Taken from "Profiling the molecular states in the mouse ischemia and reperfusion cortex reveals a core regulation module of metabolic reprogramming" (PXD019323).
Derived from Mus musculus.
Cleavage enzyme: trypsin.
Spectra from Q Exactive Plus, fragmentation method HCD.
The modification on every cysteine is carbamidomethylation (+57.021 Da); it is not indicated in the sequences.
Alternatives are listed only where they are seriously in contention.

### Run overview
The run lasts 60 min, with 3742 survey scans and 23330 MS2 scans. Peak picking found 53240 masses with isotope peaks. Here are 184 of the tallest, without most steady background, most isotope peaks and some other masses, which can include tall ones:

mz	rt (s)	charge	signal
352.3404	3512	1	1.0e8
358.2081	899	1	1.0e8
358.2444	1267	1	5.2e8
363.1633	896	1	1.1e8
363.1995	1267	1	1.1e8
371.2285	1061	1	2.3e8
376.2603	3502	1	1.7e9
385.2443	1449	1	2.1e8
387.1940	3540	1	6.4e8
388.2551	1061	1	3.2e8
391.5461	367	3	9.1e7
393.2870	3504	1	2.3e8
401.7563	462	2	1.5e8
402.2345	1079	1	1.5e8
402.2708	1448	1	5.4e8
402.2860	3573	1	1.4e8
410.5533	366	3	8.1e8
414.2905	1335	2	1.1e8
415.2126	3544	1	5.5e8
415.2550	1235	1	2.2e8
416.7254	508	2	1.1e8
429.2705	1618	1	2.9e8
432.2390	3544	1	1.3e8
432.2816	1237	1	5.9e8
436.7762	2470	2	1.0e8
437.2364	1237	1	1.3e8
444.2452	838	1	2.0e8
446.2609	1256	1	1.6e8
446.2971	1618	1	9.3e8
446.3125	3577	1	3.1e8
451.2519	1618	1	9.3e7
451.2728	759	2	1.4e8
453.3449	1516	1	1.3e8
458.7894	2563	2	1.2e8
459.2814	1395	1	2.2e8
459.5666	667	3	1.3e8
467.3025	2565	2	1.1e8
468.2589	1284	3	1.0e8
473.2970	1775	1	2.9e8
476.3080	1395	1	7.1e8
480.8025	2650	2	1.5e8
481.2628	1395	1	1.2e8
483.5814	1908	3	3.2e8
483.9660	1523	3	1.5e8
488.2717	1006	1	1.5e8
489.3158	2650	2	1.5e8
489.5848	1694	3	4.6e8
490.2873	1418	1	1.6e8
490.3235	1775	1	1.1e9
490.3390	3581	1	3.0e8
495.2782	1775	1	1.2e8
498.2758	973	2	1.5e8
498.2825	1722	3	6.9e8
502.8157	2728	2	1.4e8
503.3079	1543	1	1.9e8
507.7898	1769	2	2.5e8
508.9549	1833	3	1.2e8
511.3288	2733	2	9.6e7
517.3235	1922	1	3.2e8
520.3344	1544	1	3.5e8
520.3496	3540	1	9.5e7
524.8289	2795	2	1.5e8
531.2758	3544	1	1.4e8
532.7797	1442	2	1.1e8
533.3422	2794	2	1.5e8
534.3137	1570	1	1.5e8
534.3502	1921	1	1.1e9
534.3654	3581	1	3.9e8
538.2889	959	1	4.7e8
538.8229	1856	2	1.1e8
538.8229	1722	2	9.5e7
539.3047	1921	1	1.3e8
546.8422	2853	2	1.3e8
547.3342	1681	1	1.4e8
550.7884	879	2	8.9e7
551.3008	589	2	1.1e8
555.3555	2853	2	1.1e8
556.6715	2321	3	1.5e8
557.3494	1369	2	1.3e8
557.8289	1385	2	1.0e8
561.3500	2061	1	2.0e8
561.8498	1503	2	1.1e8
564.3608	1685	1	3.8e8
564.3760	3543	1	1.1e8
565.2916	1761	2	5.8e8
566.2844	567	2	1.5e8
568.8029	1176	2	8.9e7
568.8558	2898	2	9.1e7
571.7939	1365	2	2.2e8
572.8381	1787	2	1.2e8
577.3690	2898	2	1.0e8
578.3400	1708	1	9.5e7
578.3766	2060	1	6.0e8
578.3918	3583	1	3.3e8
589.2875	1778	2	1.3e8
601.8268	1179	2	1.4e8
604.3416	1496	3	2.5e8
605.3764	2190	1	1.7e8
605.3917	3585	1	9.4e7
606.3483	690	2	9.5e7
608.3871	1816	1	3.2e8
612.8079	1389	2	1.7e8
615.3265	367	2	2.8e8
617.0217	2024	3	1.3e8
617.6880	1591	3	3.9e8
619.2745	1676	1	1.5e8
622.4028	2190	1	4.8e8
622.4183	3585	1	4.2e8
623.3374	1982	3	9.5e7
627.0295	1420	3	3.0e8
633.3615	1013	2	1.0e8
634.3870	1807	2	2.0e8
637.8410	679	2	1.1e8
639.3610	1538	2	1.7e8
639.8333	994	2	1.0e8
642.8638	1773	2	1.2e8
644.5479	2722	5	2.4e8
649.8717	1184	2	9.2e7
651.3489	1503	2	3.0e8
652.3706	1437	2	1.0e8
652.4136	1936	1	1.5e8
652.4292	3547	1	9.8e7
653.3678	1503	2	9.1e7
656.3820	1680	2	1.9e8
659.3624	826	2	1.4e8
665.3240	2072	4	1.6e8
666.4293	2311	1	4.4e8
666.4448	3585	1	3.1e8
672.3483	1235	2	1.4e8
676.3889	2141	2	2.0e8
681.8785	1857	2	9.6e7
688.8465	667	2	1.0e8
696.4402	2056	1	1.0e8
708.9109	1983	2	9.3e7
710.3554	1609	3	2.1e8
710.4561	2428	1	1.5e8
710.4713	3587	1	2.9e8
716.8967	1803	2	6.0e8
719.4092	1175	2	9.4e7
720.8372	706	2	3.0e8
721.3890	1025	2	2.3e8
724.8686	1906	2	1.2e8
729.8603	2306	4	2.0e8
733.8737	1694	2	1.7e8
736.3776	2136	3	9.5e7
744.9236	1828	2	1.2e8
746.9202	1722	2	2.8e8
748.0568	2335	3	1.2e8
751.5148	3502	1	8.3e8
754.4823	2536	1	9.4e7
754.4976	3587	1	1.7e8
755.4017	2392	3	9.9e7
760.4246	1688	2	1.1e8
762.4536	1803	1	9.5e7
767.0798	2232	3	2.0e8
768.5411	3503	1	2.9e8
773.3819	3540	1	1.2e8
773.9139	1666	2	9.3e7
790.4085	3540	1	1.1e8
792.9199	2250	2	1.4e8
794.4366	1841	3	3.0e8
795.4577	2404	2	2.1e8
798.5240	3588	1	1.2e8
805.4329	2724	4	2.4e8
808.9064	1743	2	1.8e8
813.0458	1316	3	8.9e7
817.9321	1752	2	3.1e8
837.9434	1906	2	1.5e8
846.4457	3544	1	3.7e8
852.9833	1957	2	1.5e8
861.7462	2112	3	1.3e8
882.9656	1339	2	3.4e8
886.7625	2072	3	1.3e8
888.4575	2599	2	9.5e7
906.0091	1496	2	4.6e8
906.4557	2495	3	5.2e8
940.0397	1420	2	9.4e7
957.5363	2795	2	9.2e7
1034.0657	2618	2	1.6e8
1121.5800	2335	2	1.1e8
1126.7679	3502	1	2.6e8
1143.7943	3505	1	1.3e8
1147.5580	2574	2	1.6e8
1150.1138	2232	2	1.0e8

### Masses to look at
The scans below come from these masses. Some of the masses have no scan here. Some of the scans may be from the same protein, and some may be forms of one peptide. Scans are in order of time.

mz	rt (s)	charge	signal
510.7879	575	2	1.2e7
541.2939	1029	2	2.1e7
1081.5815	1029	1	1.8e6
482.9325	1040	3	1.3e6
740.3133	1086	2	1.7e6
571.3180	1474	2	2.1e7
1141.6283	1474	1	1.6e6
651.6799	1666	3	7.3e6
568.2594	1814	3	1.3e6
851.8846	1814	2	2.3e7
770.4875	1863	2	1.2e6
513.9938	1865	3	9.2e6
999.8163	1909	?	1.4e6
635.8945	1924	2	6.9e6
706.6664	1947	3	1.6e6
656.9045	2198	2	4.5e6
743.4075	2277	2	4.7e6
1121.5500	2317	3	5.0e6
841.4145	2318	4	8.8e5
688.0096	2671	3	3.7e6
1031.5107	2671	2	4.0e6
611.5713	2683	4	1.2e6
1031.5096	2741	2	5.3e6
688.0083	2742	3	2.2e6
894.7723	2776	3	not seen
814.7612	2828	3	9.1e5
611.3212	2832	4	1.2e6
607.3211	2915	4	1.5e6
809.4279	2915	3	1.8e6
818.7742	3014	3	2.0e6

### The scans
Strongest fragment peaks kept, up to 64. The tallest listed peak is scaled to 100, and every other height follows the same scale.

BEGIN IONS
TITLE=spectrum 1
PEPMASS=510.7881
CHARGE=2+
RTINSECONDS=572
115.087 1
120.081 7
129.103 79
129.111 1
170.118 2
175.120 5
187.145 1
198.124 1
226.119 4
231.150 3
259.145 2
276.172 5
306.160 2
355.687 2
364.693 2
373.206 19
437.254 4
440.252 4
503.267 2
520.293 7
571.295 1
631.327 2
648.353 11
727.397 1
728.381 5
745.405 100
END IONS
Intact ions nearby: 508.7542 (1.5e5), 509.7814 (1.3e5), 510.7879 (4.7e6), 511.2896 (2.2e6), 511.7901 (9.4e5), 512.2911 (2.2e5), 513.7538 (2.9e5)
Interpreted peaks: y5 at 745.405, y5(2+) at 373.206, y4 at 648.353, F immonium at 120.081, y3 at 520.293, y5-17 at 728.381, y1 at 175.120, b2 at 276.172, internal-PQK(+86.04) at 440.252, y6(2+) at 437.254, internal-PQ at 226.119, y3-17 at 503.267, b2-17 at 259.145, y2 at 306.160, y4-17 at 631.327, y5-17(2+) at 364.693, internal-PQ-28 at 198.124, internal-PQK(+86.04)M at 571.295
Best match: FKPQK(+86.04)MR
ID confidence: very likely
Source protein: Clathrin heavy chain 1 (Cltc, Q68FD5)

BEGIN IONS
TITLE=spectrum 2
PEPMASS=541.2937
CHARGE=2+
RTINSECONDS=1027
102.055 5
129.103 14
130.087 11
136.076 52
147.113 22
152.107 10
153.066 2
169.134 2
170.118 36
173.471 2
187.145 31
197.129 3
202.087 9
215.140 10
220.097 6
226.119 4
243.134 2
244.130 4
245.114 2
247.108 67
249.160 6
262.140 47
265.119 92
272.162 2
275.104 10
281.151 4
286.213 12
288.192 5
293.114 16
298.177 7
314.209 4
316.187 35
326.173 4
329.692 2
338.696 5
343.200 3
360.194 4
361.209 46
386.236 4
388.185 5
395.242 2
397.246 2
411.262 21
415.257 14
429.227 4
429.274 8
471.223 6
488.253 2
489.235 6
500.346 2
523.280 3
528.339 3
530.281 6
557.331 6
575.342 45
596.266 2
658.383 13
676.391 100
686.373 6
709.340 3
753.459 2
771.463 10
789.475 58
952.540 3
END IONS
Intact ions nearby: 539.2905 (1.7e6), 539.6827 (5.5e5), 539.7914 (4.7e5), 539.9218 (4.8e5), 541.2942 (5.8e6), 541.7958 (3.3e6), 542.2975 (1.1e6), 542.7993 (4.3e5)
Interpreted peaks: y5 at 676.391, a2 at 265.119, y6 at 789.475, Y immonium at 136.076, y2 at 262.140, y3 at 361.209, y4 at 575.342, internal-TK(+86.04) at 316.187, internal-LT-28 at 187.145, y1 at 147.113, internal-LTK(+86.04)-18 at 411.262, b2 at 293.114, internal-TK(+86.04)V at 415.257, y1-18 at 129.103, y5-18 at 658.383, internal-K(+86.04)V-28 at 286.213, y1-17 at 130.087, y6-18 at 771.463, b2-18 at 275.104, internal-LT at 215.140, internal-LTK(+86.04) at 429.274, internal-TK(+86.04)-18 at 298.177, b4-18 at 489.235, internal-TK(+86.04)VD at 530.281, y4-18 at 557.331, internal-TK(+86.04)-28 at 288.192, a1 at 102.055, b3-18 at 388.185, y5(2+) at 338.696, internal-K(+86.04)V at 314.209, y6-18(2+) at 386.236, y2-18 at 244.130, y7 at 952.540, internal-LT-18 at 197.129, y3-18 at 343.200, internal-LTK(+86.04)V at 528.339, y6(2+) at 395.242, internal-TK(+86.04)V-18 at 397.246, y2-17 at 245.114, y5-18(2+) at 329.692
Best match: EYLTK(+86.04)VDK
ID confidence: very likely
Source protein: Clathrin heavy chain 1 (Cltc, Q68FD5)

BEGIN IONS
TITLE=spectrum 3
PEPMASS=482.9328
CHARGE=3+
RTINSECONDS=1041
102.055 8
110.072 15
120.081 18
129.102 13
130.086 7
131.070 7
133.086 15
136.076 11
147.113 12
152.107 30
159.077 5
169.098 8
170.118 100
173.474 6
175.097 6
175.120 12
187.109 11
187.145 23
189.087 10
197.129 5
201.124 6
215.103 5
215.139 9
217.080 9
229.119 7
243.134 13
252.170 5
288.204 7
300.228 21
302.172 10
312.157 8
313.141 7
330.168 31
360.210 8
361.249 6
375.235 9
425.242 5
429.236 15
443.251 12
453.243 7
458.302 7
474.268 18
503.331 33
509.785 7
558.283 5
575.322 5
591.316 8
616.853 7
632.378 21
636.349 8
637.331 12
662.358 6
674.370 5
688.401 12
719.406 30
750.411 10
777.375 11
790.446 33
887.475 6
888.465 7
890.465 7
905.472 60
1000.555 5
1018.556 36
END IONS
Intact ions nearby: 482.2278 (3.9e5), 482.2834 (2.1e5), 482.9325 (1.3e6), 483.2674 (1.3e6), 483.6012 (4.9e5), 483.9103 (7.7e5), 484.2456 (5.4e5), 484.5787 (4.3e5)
Interpreted peaks: y8 at 905.472, y9 at 1018.556, y4 at 503.331, y7 at 790.446, internal-ESL at 330.168, y6 at 719.406, y5 at 632.378, b3 at 429.236, y1-18 at 129.102, internal-DK(+86.04)L at 443.251, y1 at 147.113, a2 at 187.109, E immonium at 102.055, y6(2+) at 360.210, internal-ESL-18 at 312.157, y9(2+) at 509.785, y1-17 at 130.086, y10(2+) at 616.853, y8(2+) at 453.243, y8-18 at 887.475, y4(2+) at 252.170, b2 at 215.103, internal-DK(+86.04)LD at 558.283, y11(2+) at 674.370, y9-18 at 1000.555
Best match: VDK(+86.04)LDASESLRK
ID confidence: very likely
Source protein: Clathrin heavy chain 1 (Cltc, Q68FD5)

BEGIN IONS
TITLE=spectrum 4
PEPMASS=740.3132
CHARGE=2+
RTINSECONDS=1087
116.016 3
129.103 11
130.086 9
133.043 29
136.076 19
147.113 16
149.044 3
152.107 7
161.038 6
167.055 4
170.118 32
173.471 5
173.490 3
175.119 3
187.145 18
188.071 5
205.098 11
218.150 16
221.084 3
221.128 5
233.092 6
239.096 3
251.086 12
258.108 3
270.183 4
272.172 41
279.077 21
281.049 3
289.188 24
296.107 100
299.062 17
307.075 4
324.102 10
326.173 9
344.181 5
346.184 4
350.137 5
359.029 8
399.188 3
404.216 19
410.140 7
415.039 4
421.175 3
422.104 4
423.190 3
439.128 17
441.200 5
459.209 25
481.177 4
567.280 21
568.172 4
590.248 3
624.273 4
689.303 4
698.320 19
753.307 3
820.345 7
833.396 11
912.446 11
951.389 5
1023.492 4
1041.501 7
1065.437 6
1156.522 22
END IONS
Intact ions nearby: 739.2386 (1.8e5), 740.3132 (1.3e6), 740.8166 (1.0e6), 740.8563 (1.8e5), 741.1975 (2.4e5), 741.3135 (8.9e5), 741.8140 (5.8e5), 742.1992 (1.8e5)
Interpreted peaks: a2 at 296.107, a1 at 133.043, internal-DEK(+86.04) at 459.209, y3 at 289.188, y9 at 1156.522, y5 at 567.280, Y immonium at 136.076, y6 at 698.320, y4 at 404.216, b3 at 439.128, y1 at 147.113, y2 at 218.150, y7 at 912.446, y1-18 at 129.103, b2 at 324.102, y1-17 at 130.086, internal-EK(+86.04)-18 at 326.173, internal-MYD at 410.140, y8 at 1041.501, internal-DEK(+86.04)-18 at 441.200, internal-EK(+86.04) at 344.181, internal-YDA at 350.137, internal-MYDA at 481.177, b4 at 568.172, internal-K(+86.04)MYD at 624.273, y8-18 at 1023.492, internal-DEK(+86.04)M at 590.248, internal-YDAA at 421.175, internal-DAA at 258.108
Best match: CYDEK(+86.04)MYDAAK
ID confidence: very likely
Source protein: Clathrin heavy chain 1 (Cltc, Q68FD5)

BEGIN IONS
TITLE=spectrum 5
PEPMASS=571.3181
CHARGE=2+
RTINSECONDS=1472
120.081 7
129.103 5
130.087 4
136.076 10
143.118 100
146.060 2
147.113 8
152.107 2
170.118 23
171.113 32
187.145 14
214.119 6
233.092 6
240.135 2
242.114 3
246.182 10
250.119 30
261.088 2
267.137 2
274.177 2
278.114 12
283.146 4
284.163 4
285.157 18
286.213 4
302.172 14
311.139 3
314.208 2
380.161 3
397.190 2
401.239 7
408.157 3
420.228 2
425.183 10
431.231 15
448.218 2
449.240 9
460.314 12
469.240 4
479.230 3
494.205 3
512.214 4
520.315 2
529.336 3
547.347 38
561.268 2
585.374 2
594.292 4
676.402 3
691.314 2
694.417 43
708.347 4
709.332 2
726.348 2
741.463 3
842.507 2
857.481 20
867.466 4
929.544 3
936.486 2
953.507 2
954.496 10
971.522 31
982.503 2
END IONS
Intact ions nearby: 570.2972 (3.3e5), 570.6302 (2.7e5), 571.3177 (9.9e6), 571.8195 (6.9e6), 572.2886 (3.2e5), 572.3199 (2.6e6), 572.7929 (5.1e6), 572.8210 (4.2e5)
Interpreted peaks: a2 at 143.118, y5 at 694.417, y4 at 547.347, b2 at 171.113, y7 at 971.522, internal-NY-28 at 250.119, y6 at 857.481, b3 at 285.157, internal-FSK(+86.04)-18 at 431.231, internal-SK(+86.04) at 302.172, y3 at 460.314, internal-NY at 278.114, y7-17 at 954.496, Y immonium at 136.076, y2 at 246.182, internal-NYF at 425.183, internal-FSK(+86.04) at 449.240, y1 at 147.113, internal-SK(+86.04)V at 401.239, F immonium at 120.081, internal-VN at 214.119, y1-18 at 129.103, internal-K(+86.04)V-28 at 286.213, internal-YF-28 at 283.146, y1-17 at 130.087, internal-SK(+86.04)-18 at 284.163, internal-NYFS at 512.214, internal-YF at 311.139, y5-18 at 676.402, y4-18 at 529.336, y7-18 at 953.507, internal-K(+86.04)V at 314.208, a4 at 420.228, y4(2+) at 274.177, b4 at 448.218
Best match: AVNYFSK(+86.04)VK
ID confidence: very likely
Source protein: Clathrin heavy chain 1 (Cltc, Q68FD5)

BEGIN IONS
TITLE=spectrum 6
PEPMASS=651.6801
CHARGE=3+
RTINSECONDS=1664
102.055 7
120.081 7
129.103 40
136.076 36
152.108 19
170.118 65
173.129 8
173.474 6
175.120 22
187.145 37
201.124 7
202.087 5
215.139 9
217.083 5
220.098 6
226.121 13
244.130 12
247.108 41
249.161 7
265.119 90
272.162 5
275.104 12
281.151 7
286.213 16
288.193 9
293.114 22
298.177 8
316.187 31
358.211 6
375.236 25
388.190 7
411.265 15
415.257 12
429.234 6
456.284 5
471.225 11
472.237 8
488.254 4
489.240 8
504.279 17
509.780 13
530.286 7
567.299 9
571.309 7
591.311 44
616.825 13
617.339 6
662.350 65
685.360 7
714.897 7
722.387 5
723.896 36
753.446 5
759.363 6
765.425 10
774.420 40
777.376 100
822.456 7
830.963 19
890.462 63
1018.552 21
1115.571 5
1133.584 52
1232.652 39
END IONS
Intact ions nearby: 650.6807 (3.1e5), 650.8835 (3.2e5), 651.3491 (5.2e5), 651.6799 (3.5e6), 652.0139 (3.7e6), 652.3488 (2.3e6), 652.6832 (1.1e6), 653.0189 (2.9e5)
Against scan 2, this peptide measures about 871.45 Da heavier. The peaks in common include that scan's b2. Shifted by that mass, divided by the ion's charge: scan 2's y1 to 1018.552 (y9 here), y2 to 1133.584 (y10 here), y3 to 1232.652 (y11 here), y5(2+) to 774.420 (y13(2+) here), y6(2+) to 830.963 (y14(2+) here).
Interpreted peaks: y7 at 777.376, a2 at 265.119, y6 at 662.350, y8 at 890.462, y10 at 1133.584, y5 at 591.311, y13(2+) at 774.420, y11 at 1232.652, internal-LT-28 at 187.145, y12(2+) at 723.896, Y immonium at 136.076, internal-TK(+86.04) at 316.187, y3 at 375.236, b2 at 293.114, y1 at 175.120, y9 at 1018.552, y14(2+) at 830.963, y4 at 504.279, y9(2+) at 509.780, y11(2+) at 616.825, b2-18 at 275.104, internal-TK(+86.04)V at 415.257, y4-17(2+) at 244.130, internal-LT at 215.139, y10(2+) at 567.299, internal-TK(+86.04)-28 at 288.193, internal-SL-28 at 173.129, internal-TK(+86.04)-18 at 298.177, b4-18 at 489.240, b3-18 at 388.190, internal-TK(+86.04)VD at 530.286, a1 at 102.055, internal-SL at 201.124, y12-18(2+) at 714.897, y14-17(2+) at 822.456, internal-K(+86.04)VD at 429.234, y7-18 at 759.363, y3-17 at 358.211, y10-18 at 1115.571, internal-VDKL at 456.284, internal-SE at 217.083
Best match: EYLTK(+86.04)VDKLDASESLR
ID confidence: very likely
Source protein: Clathrin heavy chain 1 (Cltc, Q68FD5)

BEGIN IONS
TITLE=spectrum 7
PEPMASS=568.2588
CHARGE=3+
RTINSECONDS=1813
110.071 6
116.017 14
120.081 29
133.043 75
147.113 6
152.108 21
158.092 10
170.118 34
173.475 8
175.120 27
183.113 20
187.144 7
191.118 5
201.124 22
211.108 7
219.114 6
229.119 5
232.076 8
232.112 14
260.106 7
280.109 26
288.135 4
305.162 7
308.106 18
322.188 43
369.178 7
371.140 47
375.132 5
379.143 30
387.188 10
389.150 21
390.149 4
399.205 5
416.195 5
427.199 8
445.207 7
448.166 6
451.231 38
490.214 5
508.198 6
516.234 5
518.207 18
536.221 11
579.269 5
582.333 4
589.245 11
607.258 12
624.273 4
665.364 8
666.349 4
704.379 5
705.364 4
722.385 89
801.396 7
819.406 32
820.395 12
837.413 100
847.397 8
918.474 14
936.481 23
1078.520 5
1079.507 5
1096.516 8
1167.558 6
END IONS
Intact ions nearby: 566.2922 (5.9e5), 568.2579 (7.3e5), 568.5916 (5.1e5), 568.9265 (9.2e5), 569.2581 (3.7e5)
Interpreted peaks: y6 at 837.413, y5 at 722.385, C(cam) immonium at 133.043, b3-18 at 371.140, y2 at 322.188, y3 at 451.231, y6-18 at 819.406, internal-CFA at 379.143, F immonium at 120.081, y1 at 175.120, y7 at 936.481, a2 at 201.124, b3 at 389.150, internal-CF at 308.106, b4-18 at 518.207, internal-VC-28 at 232.112, y7-18 at 918.474, b5 at 607.258, b4 at 536.221, b5-18 at 589.245, y1-17 at 158.092, internal-DGK(+86.04) at 387.188, y4 at 665.364, y8 at 1096.516, internal-AC at 232.076, b2-18 at 211.108, internal-VC at 260.106, y2-17 at 305.162, y9 at 1167.558, internal-FA at 219.114, internal-FA-28 at 191.118, y5-18 at 704.379, internal-DGK(+86.04)E at 516.234, b2 at 229.119, internal-CVD at 375.132, y5-17 at 705.364
Best match: EVCFACVDGK(+86.04)EFR
ID confidence: very likely
Source protein: Clathrin heavy chain 1 (Cltc, Q68FD5)

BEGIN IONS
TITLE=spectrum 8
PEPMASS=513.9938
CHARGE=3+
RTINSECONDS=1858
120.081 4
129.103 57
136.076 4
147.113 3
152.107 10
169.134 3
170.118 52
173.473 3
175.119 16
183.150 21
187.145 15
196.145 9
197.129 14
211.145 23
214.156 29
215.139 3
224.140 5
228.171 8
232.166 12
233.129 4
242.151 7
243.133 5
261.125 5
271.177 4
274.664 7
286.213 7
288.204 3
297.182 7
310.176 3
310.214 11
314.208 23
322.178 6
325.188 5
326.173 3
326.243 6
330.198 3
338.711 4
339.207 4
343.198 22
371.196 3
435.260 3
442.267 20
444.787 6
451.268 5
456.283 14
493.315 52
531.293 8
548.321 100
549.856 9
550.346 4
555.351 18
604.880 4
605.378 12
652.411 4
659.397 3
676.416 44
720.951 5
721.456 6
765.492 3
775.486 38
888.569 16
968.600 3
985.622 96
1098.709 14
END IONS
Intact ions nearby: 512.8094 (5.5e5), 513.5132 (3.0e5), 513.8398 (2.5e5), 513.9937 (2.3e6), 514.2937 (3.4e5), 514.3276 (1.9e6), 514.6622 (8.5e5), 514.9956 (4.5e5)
Interpreted peaks: y4 at 548.321, y8 at 985.622, y8(2+) at 493.315, y5 at 676.416, y6 at 775.486, internal-QL-28 at 214.156, internal-LP at 211.145, b2 at 314.208, internal-K(+86.04)Q at 343.198, internal-LP-28 at 183.150, b3 at 442.267, b4 at 555.351, y7 at 888.569, y1 at 175.119, internal-K(+86.04)QL at 456.283, y9 at 1098.709, y10-17(2+) at 605.378, internal-PLV at 310.214, y9(2+) at 549.856, internal-VK at 228.171, y4-17 at 531.293, internal-QL at 242.151, a2 at 286.213, y4(2+) at 274.664, b2-17 at 297.182, y11(2+) iso1 at 721.456, y7(2+) at 444.787, internal-PY at 261.125, y3 at 451.268, y11(2+) at 720.951, y5(2+) at 338.711, internal-PY-28 at 233.129, Y immonium at 136.076, y2-17 at 271.177, y8-17 at 968.600, b6 at 765.492, y2 at 288.204, y5-17(2+) at 330.198
Best match: VK(+86.04)QLPLVKPYLR
ID confidence: very likely
Source protein: Clathrin heavy chain 1 (Cltc, Q68FD5)

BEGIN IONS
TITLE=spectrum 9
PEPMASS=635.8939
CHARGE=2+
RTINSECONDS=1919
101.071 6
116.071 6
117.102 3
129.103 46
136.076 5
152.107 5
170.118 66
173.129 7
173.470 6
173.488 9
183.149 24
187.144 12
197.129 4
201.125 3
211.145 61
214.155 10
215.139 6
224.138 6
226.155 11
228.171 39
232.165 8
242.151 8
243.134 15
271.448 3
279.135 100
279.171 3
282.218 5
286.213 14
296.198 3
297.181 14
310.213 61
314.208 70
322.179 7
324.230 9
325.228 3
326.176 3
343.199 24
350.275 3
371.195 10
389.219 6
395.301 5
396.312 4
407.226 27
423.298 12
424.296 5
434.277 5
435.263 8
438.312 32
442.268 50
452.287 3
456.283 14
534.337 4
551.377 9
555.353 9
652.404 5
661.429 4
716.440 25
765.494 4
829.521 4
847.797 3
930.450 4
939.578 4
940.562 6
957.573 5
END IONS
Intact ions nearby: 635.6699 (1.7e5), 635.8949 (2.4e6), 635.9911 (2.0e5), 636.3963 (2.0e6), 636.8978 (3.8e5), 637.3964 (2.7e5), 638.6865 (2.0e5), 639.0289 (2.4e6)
Relative to scan 8, this peptide measures about 269.19 Da lighter. Recurring here: scan 8's b2, b3, b4 and b6. Moved by the same mass: that scan's y4 to 279.135 (y2 here), y5 to 407.226 (y3 here), y8 to 716.440 (y6 here), y9 to 829.521 (y7 here).
Interpreted peaks: y2 at 279.135, b2 at 314.208, internal-PLV at 310.213, b3 at 442.268, internal-PLVK at 438.312, y3 at 407.226, y6 at 716.440, internal-K(+86.04)QL at 456.283, a2 at 286.213, b2-17 at 297.181, internal-LPLV at 423.298, internal-LPL at 324.230, b4 at 555.353, Q immonium at 101.071, y8-17 at 940.562, y3-18 at 389.219, Y immonium at 136.076, b5 at 652.404, y8 at 957.573, y7 at 829.521, b6 at 765.494, b2-18 at 296.198, internal-QLPL at 452.287
Best match: VK(+86.04)QLPLVKPY
ID confidence: very likely
Source protein: Clathrin heavy chain 1 (Cltc, Q68FD5)

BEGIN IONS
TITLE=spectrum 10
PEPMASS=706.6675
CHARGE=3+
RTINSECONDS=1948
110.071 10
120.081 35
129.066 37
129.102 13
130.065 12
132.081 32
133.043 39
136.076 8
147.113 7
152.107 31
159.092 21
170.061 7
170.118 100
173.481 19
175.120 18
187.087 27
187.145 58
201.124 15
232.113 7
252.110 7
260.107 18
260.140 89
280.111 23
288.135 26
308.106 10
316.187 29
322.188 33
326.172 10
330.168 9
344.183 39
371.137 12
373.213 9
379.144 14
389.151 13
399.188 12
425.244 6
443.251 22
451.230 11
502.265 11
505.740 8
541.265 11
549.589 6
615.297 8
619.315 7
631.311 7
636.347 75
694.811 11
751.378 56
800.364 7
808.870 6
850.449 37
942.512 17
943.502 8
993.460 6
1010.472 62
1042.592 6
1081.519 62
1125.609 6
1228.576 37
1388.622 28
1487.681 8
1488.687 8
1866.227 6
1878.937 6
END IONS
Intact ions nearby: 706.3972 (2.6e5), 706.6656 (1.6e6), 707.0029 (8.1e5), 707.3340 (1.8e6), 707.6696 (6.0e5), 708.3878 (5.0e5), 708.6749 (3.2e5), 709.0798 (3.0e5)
Compared with scan 7, the neutral mass is about 415.23 Da heavier. The peaks in common include scan 7's y1, y2 and y3.
Interpreted peaks: a2 at 260.140, y5 at 636.347, y9 at 1081.519, y8 at 1010.472, y6 at 751.378, C(cam) immonium at 133.043, internal-K(+86.04)E at 344.183, y7 at 850.449, y10 at 1228.576, F immonium at 120.081, y2 at 322.188, internal-K(+86.04)E-28 at 316.187, y11 at 1388.622, b2 at 288.135, internal-CF-28 at 280.111, internal-K(+86.04)EV at 443.251, W immonium at 159.092, internal-VC at 260.107, y1 at 175.120, internal-CFA at 379.144, internal-EVC at 389.151, internal-EVC-18 at 371.137, b3 at 502.265, y11(2+) at 694.811, y9(2+) at 541.265, y3 at 451.230, internal-CF at 308.106, internal-K(+86.04)E-18 at 326.172, y12 iso1 at 1488.687, y12 at 1487.681, y8(2+) at 505.740, internal-VC-28 at 232.113, y13-17(2+) at 800.364, b4 at 631.311, y5-17 at 619.315, y8-17 at 993.460, internal-K(+86.04)EV-18 at 425.244, y13(2+) at 808.870
Best match: TWK(+86.04)EVCFACVDGKEFR
ID confidence: very likely
Source protein: Clathrin heavy chain 1 (Cltc, Q68FD5)

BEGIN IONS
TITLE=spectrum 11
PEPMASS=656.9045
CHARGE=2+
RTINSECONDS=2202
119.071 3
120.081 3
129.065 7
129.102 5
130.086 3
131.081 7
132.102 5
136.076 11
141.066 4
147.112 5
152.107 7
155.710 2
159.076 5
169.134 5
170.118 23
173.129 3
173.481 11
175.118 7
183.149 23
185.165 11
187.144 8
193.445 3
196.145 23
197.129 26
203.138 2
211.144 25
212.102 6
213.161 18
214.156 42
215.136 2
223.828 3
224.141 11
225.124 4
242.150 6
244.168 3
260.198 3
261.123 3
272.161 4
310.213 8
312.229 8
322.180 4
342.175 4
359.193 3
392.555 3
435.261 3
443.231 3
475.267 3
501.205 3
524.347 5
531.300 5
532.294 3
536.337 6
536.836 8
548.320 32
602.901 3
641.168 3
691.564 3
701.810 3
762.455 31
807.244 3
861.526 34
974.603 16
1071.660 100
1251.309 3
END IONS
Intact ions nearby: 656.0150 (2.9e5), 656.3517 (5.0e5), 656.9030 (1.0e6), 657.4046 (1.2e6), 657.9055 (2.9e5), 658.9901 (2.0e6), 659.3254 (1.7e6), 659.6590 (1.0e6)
Interpreted peaks: y8 at 1071.660, a2 at 214.156, y6 at 861.526, y4 at 548.320, y5 at 762.455, internal-LP at 211.144, internal-LP-28 at 183.149, internal-LV at 213.161, y7 at 974.603, internal-LV-28 at 185.165, Y immonium at 136.076, b2-18 at 224.141, internal-PLV at 310.213, y8(2+) iso1 at 536.836, y1 at 175.118, y8(2+) at 536.337, b2 at 242.150, internal-PLVK(+86.04) at 524.347, y4-17 at 531.300, b3-17 at 322.180, b2-17 at 225.124, b4-17 at 435.261, internal-PY at 261.123
Best match: QLPLVK(+86.04)PYLR
ID confidence: very likely
Source protein: Clathrin heavy chain 1 (Cltc, Q68FD5)

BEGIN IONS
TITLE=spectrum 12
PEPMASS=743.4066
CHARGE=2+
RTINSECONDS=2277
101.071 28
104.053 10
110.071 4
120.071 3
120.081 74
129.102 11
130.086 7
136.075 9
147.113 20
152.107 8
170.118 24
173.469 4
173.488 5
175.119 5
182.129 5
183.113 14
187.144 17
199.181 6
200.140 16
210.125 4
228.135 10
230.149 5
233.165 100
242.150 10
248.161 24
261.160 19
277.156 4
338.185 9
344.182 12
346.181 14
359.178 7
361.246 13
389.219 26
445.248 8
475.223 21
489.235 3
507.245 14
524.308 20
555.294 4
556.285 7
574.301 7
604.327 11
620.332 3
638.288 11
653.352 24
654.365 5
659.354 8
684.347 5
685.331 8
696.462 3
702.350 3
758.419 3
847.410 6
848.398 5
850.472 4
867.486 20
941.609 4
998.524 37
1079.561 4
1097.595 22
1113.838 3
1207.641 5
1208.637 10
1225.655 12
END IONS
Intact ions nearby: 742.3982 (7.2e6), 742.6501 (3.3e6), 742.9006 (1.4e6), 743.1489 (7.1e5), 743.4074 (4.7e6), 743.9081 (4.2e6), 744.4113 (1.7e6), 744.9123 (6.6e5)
Interpreted peaks: a2 at 233.165, F immonium at 120.081, y7 at 998.524, Q immonium at 101.071, b3 at 389.219, y2 at 248.161, y5 at 653.352, y8 at 1097.595, internal-MK(+86.04)E at 475.223, y6 at 867.486, y4 at 524.308, y1 at 147.113, b2 at 261.160, internal-QV-28 at 200.140, internal-MK(+86.04) at 346.181, internal-K(+86.04)EY at 507.245, y3 at 361.246, internal-K(+86.04)E at 344.182, y9 at 1225.655, internal-MK(+86.04)EY at 638.288, y1-18 at 129.102, y9-18(2+) at 604.327, internal-QV at 228.135, internal-IQ at 242.150, M immonium at 104.053, Y immonium at 136.075, internal-VMK(+86.04) at 445.248, y1-17 at 130.086, internal-QVM at 359.178, y9-18 at 1207.641, y2-18 at 230.149, internal-YL at 277.156, internal-K(+86.04)EYL at 620.332, internal-K(+86.04)EY-18 at 489.235
Best match: FIQVMK(+86.04)EYLTK
ID confidence: very likely
Source protein: Clathrin heavy chain 1 (Cltc, Q68FD5)

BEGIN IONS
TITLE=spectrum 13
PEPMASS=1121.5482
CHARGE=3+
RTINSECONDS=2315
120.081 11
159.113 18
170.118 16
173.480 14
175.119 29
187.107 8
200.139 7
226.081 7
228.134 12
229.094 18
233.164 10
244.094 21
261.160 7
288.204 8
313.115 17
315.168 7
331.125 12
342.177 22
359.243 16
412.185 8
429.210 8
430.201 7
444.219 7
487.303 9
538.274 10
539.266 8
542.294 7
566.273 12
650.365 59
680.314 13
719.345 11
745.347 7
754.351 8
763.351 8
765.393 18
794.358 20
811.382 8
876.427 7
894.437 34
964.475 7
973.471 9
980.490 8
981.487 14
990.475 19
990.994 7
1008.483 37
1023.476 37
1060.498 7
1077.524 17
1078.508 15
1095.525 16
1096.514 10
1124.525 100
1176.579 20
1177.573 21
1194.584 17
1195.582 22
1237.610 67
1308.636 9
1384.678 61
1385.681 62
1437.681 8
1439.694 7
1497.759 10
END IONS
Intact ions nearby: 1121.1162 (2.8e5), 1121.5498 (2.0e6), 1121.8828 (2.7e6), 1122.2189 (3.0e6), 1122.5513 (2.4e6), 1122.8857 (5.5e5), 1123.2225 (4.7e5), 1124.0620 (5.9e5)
Interpreted peaks: y9 at 1124.525, y10 at 1237.610, y11 iso1 at 1385.681, y11 at 1384.678, y5 at 650.365, b8 at 1008.483, y8 at 1023.476, y7 at 894.437, y1 at 175.119, b10 iso1 at 1195.582, internal-VQN at 342.177, internal-NE at 244.094, b10-17 at 1177.573, b10-18 at 1176.579, b7 at 794.358, b8-18 at 990.475, internal-NN at 229.094, a2 at 159.113, y6 at 765.393, b10 at 1194.584, internal-NES-18 at 313.115, b9-18 at 1077.524, y3 at 359.243, b9 at 1095.525, b9-17 at 1078.508, b6 at 680.314, b5 at 566.273, internal-NES at 331.125, internal-VQ at 228.134, b12(2+) at 719.345, F immonium at 120.081, a5 at 538.274, y12 at 1497.759, internal-LF-28 at 233.164, y4 at 487.303, b11 at 1308.636, b9-18(2+) at 539.266, b13-17(2+) at 754.351, b4-17 at 412.185, a8 at 980.490, b12 at 1437.681, b2 at 187.107, y2 at 288.204, b4 at 429.210, b3 at 315.168, b15(2+) at 876.427, internal-VQ-28 at 200.139, internal-LF at 261.160
Best match: SVQNHNNK(+86.04)SVNESLNNLFITEEDYQALR
ID confidence: very likely
Source protein: Clathrin heavy chain 1 (Cltc, Q68FD5)

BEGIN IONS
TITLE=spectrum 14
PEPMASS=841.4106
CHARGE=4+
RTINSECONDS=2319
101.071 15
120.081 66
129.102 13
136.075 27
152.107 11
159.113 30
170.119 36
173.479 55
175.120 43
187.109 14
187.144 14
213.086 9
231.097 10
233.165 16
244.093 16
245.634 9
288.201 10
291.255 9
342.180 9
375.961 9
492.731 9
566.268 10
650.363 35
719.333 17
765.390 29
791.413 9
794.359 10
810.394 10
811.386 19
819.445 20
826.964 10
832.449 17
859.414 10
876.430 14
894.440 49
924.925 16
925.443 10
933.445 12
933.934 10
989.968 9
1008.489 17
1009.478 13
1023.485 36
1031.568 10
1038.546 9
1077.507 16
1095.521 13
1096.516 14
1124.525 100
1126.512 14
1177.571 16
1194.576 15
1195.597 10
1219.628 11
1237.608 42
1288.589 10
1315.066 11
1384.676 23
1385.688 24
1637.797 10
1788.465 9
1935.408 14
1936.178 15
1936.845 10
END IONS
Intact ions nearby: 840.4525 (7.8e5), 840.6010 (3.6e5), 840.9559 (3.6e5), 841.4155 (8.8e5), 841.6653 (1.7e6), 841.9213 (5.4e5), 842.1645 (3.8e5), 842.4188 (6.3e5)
Same neutral mass as scan 13, at another charge and at about the same time. Recurring here: scan 13's y2, y5, y6, y7, y8, y9, y10 and y11.
Interpreted peaks: y9 at 1124.525, F immonium at 120.081, y7 at 894.440, y1 at 175.120, y10 at 1237.608, y8 at 1023.485, y5 at 650.363, a2 at 159.113, y6 at 765.390, Y immonium at 136.075, y11 iso1 at 1385.688, y11 at 1384.676, b8 at 1008.489, b12(2+) at 719.333, b9-18 at 1077.507, b10-17 at 1177.571, b16-17(2+) at 924.925, internal-NE at 244.093, b10 at 1194.576, Q immonium at 101.071, b2 at 187.109, b15(2+) at 876.430, b9 iso1 at 1096.516, b9 at 1095.521, b16(2+) at 933.445, internal-TE at 231.097, b7 at 794.359, b14 at 1637.797, b14-18(2+) at 810.394, y2 at 288.201, b5 at 566.268, internal-VQN at 342.180, internal-TE-18 at 213.086
Best match: SVQNHNNK(+86.04)SVNESLNNLFITEEDYQALR
ID confidence: very likely
Source protein: Clathrin heavy chain 1 (Cltc, Q68FD5)

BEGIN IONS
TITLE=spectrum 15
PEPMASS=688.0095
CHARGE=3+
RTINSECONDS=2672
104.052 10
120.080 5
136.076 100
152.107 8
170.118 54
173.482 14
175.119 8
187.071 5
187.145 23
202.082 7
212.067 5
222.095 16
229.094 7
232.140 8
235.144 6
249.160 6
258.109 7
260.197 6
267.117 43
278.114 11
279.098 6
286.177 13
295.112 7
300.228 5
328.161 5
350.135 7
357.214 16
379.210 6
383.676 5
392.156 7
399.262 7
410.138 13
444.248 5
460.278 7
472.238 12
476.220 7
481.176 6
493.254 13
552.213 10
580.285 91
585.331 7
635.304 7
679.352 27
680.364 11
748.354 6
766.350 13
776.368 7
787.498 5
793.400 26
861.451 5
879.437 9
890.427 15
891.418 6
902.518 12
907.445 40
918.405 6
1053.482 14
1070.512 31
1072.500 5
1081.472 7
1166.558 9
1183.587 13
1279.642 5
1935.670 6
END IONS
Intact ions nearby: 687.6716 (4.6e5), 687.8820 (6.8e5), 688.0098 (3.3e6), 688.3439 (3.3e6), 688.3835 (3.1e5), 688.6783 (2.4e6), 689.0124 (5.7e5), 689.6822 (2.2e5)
Interpreted peaks: Y immonium at 136.076, y5 at 580.285, a2 at 267.117, y8 at 907.445, y9 at 1070.512, y6 at 679.352, y7 at 793.400, internal-AAK(+86.04) at 357.214, y9-17 at 1053.482, b3 at 410.138, internal-AK(+86.04) at 286.177, y4 at 493.254, b6 at 766.350, y10 at 1183.587, internal-DAAK(+86.04) at 472.238, internal-YN at 278.114, b5 at 552.213, M immonium at 104.052, y10-17 at 1166.558, b7 at 879.437, y1 at 175.119, y2 at 232.140, b2 at 295.112, internal-NN at 229.094, internal-YNN at 392.156, internal-SN at 202.082, internal-AK(+86.04)L at 399.262, y7-17 at 776.368, y4-17 at 476.220, internal-DAA at 258.109, internal-YDA at 350.135, internal-YD at 279.098, b4 at 481.176, y3 at 379.210, F immonium at 120.080, b6(2+) at 383.676, y11-17 at 1279.642, internal-DA at 187.071, internal-NNV at 328.161
Best match: MYDAAK(+86.04)LLYNNVSNFGR
ID confidence: very likely
Source protein: Clathrin heavy chain 1 (Cltc, Q68FD5)

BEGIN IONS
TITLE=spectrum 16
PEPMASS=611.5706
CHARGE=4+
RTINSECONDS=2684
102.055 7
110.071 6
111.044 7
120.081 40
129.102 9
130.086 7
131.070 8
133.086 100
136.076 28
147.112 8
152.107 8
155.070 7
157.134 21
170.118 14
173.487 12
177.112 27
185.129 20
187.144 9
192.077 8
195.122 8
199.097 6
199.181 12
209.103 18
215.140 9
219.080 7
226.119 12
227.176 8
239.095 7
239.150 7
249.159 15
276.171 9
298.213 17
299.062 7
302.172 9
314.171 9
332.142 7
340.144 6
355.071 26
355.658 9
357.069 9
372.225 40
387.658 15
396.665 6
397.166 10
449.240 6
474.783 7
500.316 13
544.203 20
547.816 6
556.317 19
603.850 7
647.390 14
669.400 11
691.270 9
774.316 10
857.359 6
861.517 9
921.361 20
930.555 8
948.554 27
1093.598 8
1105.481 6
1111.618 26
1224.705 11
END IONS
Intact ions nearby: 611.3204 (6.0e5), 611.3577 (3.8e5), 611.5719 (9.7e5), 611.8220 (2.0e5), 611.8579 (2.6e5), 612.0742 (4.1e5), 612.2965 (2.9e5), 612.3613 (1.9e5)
Interpreted peaks: y3 at 372.225, F immonium at 120.081, Y immonium at 136.076, y7 at 948.554, y8 at 1111.618, internal-LA-28 at 157.134, internal-LA at 185.129, b5 at 544.203, b8 at 921.361, y8(2+) at 556.317, b2 at 209.103, internal-LAI at 298.213, b7-18(2+) at 387.658, y5 at 647.390, y4 at 500.316, internal-IL-28 at 199.181, internal-PQ at 226.119, y10(2+) at 669.400, y9 at 1224.705, b4 at 397.166, b7-18 at 774.316, internal-ELA at 314.171, internal-FK at 276.171, y6 at 861.517, internal-SK(+86.04) at 302.172, b6 at 691.270, y1-18 at 129.102, internal-IL at 227.176, y1 at 147.112, y8-18 at 1093.598, y7(2+) at 474.783, E immonium at 102.055, y1-17 at 130.086, y9-18(2+) at 603.850, b3 at 340.144, b7(2+) at 396.665, b8-64 at 857.359, H immonium at 110.071, b10 at 1105.481, internal-SK(+86.04)F at 449.240
Best match: AHMGM(+15.99)FTELAILYSK(+86.04)FKPQK isolated at M+1
ID confidence: very likely
Source protein: Clathrin heavy chain 1 (Cltc, Q68FD5)

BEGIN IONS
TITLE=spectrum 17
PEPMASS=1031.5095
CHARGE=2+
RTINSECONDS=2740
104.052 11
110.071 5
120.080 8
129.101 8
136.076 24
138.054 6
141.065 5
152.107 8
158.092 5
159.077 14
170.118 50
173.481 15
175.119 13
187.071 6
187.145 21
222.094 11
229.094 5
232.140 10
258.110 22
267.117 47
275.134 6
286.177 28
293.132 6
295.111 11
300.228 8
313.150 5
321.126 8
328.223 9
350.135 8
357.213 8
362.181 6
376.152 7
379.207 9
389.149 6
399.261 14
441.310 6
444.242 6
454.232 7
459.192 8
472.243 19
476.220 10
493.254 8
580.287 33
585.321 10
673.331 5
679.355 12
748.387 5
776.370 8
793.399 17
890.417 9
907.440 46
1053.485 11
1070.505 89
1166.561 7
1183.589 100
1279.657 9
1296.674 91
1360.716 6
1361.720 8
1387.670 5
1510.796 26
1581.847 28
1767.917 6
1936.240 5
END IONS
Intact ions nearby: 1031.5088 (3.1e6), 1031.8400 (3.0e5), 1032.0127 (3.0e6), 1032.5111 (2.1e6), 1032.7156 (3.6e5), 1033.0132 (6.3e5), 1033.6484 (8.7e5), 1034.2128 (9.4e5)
The same neutral mass as scan 15, at another charge. The peaks in common include scan 15's y3, y4, y5, y6, y7, y8, y9 and y10.
Interpreted peaks: y10 at 1183.589, y11 at 1296.674, y9 at 1070.505, a2 at 267.117, y8 at 907.440, y5 at 580.287, internal-AK(+86.04) at 286.177, y13 at 1581.847, y12 at 1510.796, Y immonium at 136.076, internal-DAA at 258.110, internal-DAAK(+86.04) at 472.243, y7 at 793.399, internal-AK(+86.04)L at 399.261, internal-DA-28 at 159.077, y1 at 175.119, y6 at 679.355, b2 at 295.111, y9-17 at 1053.485, M immonium at 104.052, y2 at 232.140, y8-17 at 890.417, internal-K(+86.04)L at 328.223, y11-17 at 1279.657, y3 at 379.207, internal-K(+86.04)L-28 at 300.228, F immonium at 120.080, internal-YDA at 350.135, y7-17 at 776.370, y4 at 493.254, internal-AAK(+86.04) at 357.213, y10-17 at 1166.561, internal-DA at 187.071, y3-17 at 362.181, y15 at 1767.917, internal-K(+86.04)LL at 441.310, internal-NN at 229.094, y1-17 at 158.092
Best match: MYDAAK(+86.04)LLYNNVSNFGR
ID confidence: very likely
Source protein: Clathrin heavy chain 1 (Cltc, Q68FD5)

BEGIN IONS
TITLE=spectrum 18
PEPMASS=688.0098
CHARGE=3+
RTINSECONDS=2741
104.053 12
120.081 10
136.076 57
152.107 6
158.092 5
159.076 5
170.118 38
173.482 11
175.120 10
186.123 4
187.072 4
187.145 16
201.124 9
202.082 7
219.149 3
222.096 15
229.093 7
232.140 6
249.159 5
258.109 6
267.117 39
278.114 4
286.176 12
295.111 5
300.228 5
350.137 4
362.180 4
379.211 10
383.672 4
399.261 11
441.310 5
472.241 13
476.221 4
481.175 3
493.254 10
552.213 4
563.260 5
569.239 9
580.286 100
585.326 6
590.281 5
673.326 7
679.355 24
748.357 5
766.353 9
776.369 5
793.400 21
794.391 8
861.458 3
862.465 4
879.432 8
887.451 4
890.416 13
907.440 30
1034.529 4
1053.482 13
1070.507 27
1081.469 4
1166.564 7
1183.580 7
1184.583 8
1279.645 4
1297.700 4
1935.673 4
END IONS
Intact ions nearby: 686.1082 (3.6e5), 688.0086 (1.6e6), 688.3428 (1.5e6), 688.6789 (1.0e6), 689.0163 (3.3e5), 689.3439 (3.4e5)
Same precursor as scan 15. Shared peaks include scan 15's y3, y4, y5, y6, y7, y8, y9 and y10.
Interpreted peaks: y5 at 580.286, Y immonium at 136.076, a2 at 267.117, y8 at 907.440, y9 at 1070.507, y6 at 679.355, y7 at 793.400, y9-17 at 1053.482, internal-DAAK(+86.04) at 472.241, y8-17 at 890.416, M immonium at 104.053, internal-AK(+86.04) at 286.176, internal-AK(+86.04)L at 399.261, y4 at 493.254, F immonium at 120.081, y1 at 175.120, y3 at 379.211, b6 at 766.353, b7 at 879.432, y10 iso1 at 1184.583, y10 at 1183.580, internal-NN at 229.093, y10-17 at 1166.564, internal-SN at 202.082, y2 at 232.140, internal-DAA at 258.109, internal-DA-28 at 159.076, y1-17 at 158.092, b2 at 295.111, y7-17 at 776.369, internal-K(+86.04)LL at 441.310, y5-17 at 563.260, y3-17 at 362.180, y4-17 at 476.221, internal-YN at 278.114, b6(2+) at 383.672, y11-17 at 1279.645, internal-DA at 187.072, b5 at 552.213, internal-YDA at 350.137, b4 at 481.175
Best match: MYDAAK(+86.04)LLYNNVSNFGR
ID confidence: very likely
Source protein: Clathrin heavy chain 1 (Cltc, Q68FD5)

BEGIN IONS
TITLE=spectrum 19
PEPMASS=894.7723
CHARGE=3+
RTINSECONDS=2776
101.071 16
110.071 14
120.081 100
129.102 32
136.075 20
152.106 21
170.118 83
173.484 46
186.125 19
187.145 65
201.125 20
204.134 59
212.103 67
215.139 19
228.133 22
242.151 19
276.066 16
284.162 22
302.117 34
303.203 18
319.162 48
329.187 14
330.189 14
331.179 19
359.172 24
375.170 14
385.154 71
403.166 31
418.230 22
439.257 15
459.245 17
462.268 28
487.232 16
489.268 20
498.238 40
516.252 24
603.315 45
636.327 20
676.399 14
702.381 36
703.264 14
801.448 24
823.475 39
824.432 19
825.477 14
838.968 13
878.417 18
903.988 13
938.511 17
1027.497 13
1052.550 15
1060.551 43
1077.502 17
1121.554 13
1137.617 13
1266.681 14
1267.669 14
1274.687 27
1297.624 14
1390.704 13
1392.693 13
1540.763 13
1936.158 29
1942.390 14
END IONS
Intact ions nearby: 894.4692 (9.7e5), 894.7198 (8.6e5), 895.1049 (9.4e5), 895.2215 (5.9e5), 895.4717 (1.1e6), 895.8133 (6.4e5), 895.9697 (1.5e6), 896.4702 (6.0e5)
Interpreted peaks: F immonium at 120.081, y6 at 823.475, y4 at 462.268, Q immonium at 101.071, y5-17(2+) at 330.189, b6 at 703.264, y5 at 676.399, y10 at 1266.681, y12 at 1540.763, y9 at 1137.617
Best match: GQCDLELINVCNENSLFK(+86.04)SLSR
ID confidence: toss-up
Source protein: Clathrin heavy chain 1 (Cltc, Q68FD5), if the peptide is right

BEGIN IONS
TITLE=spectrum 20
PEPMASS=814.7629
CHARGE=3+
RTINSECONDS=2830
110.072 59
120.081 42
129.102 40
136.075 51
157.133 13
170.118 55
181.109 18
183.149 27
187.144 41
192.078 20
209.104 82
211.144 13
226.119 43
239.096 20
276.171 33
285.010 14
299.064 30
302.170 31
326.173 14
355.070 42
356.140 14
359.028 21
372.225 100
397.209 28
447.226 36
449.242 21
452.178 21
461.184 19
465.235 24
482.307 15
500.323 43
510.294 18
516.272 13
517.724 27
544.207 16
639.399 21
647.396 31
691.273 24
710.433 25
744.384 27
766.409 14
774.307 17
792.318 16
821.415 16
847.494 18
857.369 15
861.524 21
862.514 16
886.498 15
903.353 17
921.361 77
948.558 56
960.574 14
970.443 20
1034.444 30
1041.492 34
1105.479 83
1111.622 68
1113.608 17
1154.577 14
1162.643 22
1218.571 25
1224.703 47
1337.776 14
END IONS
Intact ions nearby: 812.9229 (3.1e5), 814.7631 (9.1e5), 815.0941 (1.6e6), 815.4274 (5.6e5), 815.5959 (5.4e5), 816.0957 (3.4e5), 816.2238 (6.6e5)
Interpreted peaks: y3 at 372.225, b10 at 1105.479, b2 at 209.104, b8 at 921.361, y8 at 1111.622, H immonium at 110.072, y7 at 948.558, Y immonium at 136.075, y9 at 1224.703, y4 at 500.323, internal-PQ at 226.119, F immonium at 120.081, y1-18 at 129.102, internal-YSK(+86.04)-18 at 447.226, b10-64 at 1041.492, internal-FK at 276.171, internal-SK(+86.04) at 302.170, y5 at 647.396, b9 at 1034.444, b9(2+) at 517.724, b11 at 1218.571, internal-YSK(+86.04) at 465.235, b6 at 691.273, y6 at 861.524, b8-18(2+) at 452.178, internal-SK(+86.04)F at 449.242, b9-64 at 970.443, b8(2+) at 461.184, a2 at 181.109, b7-18 at 774.307, b8-18 at 903.353, b5 at 544.207, b7 at 792.318, b8-64 at 857.369, y4-18 at 482.307, y10 at 1337.776, b11-64 at 1154.577, b3 at 356.140
Best match: AHM(+15.99)GMFTELAILYSK(+86.04)FKPQK
ID confidence: likely
Close rivals: AHMGM(+15.99)FTELAILYSK(+86.04)FKPQK [long shot]
The site of the modification is ambiguous.
Source protein: Clathrin heavy chain 1 (Cltc, Q68FD5)

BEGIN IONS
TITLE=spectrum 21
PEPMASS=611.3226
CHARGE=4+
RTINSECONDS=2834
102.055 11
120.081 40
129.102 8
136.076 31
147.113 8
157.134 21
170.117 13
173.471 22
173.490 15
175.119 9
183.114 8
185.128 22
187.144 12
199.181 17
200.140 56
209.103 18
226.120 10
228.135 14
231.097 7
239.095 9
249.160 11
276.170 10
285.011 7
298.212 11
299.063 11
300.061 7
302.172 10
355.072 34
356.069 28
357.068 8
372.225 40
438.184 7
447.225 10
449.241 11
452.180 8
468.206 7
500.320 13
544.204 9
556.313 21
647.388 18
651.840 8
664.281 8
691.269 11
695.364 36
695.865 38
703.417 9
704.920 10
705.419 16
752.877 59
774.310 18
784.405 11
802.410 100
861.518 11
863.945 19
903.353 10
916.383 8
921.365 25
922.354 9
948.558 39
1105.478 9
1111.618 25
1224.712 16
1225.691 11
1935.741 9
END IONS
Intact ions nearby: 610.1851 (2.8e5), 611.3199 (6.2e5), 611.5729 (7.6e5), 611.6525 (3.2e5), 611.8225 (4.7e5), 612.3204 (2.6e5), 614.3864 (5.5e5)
Interpreted peaks: F immonium at 120.081, y3 at 372.225, y7 at 948.558, Y immonium at 136.076, b8 at 921.365, y8 at 1111.618, y8(2+) at 556.313, b2 at 209.103, b7-18 at 774.310, y5 at 647.388, y9 at 1224.712, y11(2+) iso1 at 705.419, y4 at 500.320, internal-LAI at 298.212, internal-SK(+86.04)F at 449.241, E immonium at 102.055, y6 at 861.518, b6 at 691.269, y11(2+) at 704.920, b8-18 at 903.353, b10 at 1105.478, b5 at 544.204, y1-18 at 129.102, y1 at 147.113, b8-18(2+) at 452.180
Best match: AHM(+15.99)GMFTELAILYSK(+86.04)FKPQK
ID confidence: toss-up
Close rivals: AHMGM(+15.99)FTELAILYSK(+86.04)FKPQK [toss-up]
The site of the modification is ambiguous.
Source protein: Clathrin heavy chain 1 (Cltc, Q68FD5)

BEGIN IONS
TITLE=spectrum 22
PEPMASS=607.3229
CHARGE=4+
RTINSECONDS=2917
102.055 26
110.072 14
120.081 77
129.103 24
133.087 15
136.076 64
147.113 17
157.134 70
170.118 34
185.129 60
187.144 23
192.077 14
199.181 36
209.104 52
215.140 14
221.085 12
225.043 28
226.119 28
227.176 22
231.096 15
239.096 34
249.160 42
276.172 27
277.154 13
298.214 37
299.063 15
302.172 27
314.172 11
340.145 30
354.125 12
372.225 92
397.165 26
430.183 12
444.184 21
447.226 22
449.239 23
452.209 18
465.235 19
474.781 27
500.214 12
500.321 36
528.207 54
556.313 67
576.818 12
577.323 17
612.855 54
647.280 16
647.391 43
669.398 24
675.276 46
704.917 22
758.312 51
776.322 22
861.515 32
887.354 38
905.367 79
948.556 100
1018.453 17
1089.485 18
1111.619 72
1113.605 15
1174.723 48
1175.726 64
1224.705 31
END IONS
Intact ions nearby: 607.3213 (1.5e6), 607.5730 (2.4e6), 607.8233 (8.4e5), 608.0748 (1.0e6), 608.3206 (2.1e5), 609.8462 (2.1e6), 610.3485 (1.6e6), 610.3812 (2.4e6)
Interpreted peaks: y7 at 948.556, y3 at 372.225, b8 at 905.367, F immonium at 120.081, y8 at 1111.619, internal-LA-28 at 157.134, y8(2+) at 556.313, Y immonium at 136.076, internal-LA at 185.129, b5 at 528.207, y9(2+) at 612.855, b2 at 209.104, b7-18 at 758.312, b6 at 675.276, y5 at 647.391, internal-LY-28 at 249.160, b8-18 at 887.354, internal-LAI at 298.214, internal-IL-28 at 199.181, y4 at 500.321, y6 at 861.515, y9 at 1224.705, b3 at 340.145, internal-PQ at 226.119, internal-FK at 276.172, internal-SK(+86.04) at 302.172, y7(2+) at 474.781, E immonium at 102.055, b4 at 397.165, y10(2+) at 669.398, y1-18 at 129.103, internal-SK(+86.04)F at 449.239, b7 at 776.322, y11(2+) at 704.917, internal-IL at 227.176, internal-YSK(+86.04)-18 at 447.226, b8-18(2+) at 444.184, internal-YSK(+86.04) at 465.235, b10 at 1089.485, y1 at 147.113, b9 at 1018.453, a6 at 647.280, H immonium at 110.072, internal-LY at 277.154, a5 at 500.214, internal-ELA at 314.172
Best match: AHMGMFTELAILYSK(+86.04)FKPQK
ID confidence: very likely
Source protein: Clathrin heavy chain 1 (Cltc, Q68FD5)

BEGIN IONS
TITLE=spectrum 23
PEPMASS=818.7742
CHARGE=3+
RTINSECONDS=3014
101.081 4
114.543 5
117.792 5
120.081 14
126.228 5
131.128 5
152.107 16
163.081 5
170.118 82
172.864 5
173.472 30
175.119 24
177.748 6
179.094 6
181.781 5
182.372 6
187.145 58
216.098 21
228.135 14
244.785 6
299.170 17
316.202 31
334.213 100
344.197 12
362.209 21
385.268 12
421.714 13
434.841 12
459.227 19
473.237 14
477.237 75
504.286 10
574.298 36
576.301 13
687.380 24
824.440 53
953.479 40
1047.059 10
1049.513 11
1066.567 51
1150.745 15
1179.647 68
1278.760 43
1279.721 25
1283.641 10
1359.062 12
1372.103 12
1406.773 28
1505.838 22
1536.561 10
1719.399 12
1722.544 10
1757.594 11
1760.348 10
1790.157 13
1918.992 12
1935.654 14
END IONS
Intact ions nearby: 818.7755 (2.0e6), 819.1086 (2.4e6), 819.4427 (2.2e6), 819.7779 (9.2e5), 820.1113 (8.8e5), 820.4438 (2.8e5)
Interpreted peaks: a2 at 334.213, b3 at 477.237, y10 at 1179.647, a1 at 187.145, y7 at 824.440, y9 at 1066.567, y8 at 953.479, y5 at 574.298, y12 at 1406.773, y1 at 175.119, y6 at 687.380, y13 at 1505.838, internal-NT at 216.098, b2 at 362.209, b3-18 at 459.227, internal-AVQ at 299.170, internal-VQ at 228.135, F immonium at 120.081, b4 at 576.301, y6(2+) at 344.197, y19(2+) at 1047.059
Best match: K(+86.04)FDVNTSAVQVLIEHIGNLDR
ID confidence: very likely
Source protein: Clathrin heavy chain 1 (Cltc, Q68FD5)

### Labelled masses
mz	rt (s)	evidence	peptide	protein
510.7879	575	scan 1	FKPQK(+86.04)MR	Cltc
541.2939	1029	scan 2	EYLTK(+86.04)VDK	Cltc
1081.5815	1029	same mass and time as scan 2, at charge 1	EYLTK(+86.04)VDK	Cltc
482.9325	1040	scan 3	VDK(+86.04)LDASESLRK	Cltc
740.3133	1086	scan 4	CYDEK(+86.04)MYDAAK	Cltc
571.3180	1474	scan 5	AVNYFSK(+86.04)VK	Cltc
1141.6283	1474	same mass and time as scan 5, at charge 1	AVNYFSK(+86.04)VK	Cltc
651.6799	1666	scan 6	EYLTK(+86.04)VDKLDASESLR	Cltc
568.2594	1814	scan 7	EVCFACVDGK(+86.04)EFR	Cltc
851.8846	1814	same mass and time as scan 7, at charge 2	EVCFACVDGK(+86.04)EFR	Cltc
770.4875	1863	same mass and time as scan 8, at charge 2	VK(+86.04)QLPLVKPYLR	Cltc
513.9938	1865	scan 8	VK(+86.04)QLPLVKPYLR	Cltc
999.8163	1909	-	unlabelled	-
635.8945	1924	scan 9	VK(+86.04)QLPLVKPY	Cltc
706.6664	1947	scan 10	TWK(+86.04)EVCFACVDGKEFR	Cltc
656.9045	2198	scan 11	QLPLVK(+86.04)PYLR	Cltc
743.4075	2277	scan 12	FIQVMK(+86.04)EYLTK	Cltc
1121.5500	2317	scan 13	SVQNHNNK(+86.04)SVNESLNNLFITEEDYQALR	Cltc
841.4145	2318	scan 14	SVQNHNNK(+86.04)SVNESLNNLFITEEDYQALR	Cltc
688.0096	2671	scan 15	MYDAAK(+86.04)LLYNNVSNFGR	Cltc
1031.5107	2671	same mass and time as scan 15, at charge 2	MYDAAK(+86.04)LLYNNVSNFGR	Cltc
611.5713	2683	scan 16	AHMGM(+15.99)FTELAILYSK(+86.04)FKPQK isolated at M+1	Cltc
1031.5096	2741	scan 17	MYDAAK(+86.04)LLYNNVSNFGR	Cltc
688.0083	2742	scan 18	MYDAAK(+86.04)LLYNNVSNFGR	Cltc
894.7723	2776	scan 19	GQCDLELINVCNENSLFK(+86.04)SLSR (only a guess)	Cltc, if the peptide is right
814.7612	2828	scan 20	AHM(+15.99)GMFTELAILYSK(+86.04)FKPQK (site uncertain)	Cltc
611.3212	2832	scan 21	AHM(+15.99)GMFTELAILYSK(+86.04)FKPQK (site uncertain)	Cltc
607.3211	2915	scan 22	AHMGMFTELAILYSK(+86.04)FKPQK	Cltc
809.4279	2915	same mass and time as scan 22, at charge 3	AHMGMFTELAILYSK(+86.04)FKPQK	Cltc
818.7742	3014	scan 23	K(+86.04)FDVNTSAVQVLIEHIGNLDR	Cltc

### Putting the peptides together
- Scans 1, 2, 3, 4, 5, 6, 7, 8, 9, 10, 11, 12, 13, 14, 15, 16, 17, 18, 20, 21, 22 and 23: 16 peptides of Clathrin heavy chain 1 (Cltc, Q68FD5). These scans cover residues 1074-1094, 1205-1226, 1252-1267, 1312-1333, 1435-1481 and 1599-1621 of its 1675 residues. Scan 19 may belong here too.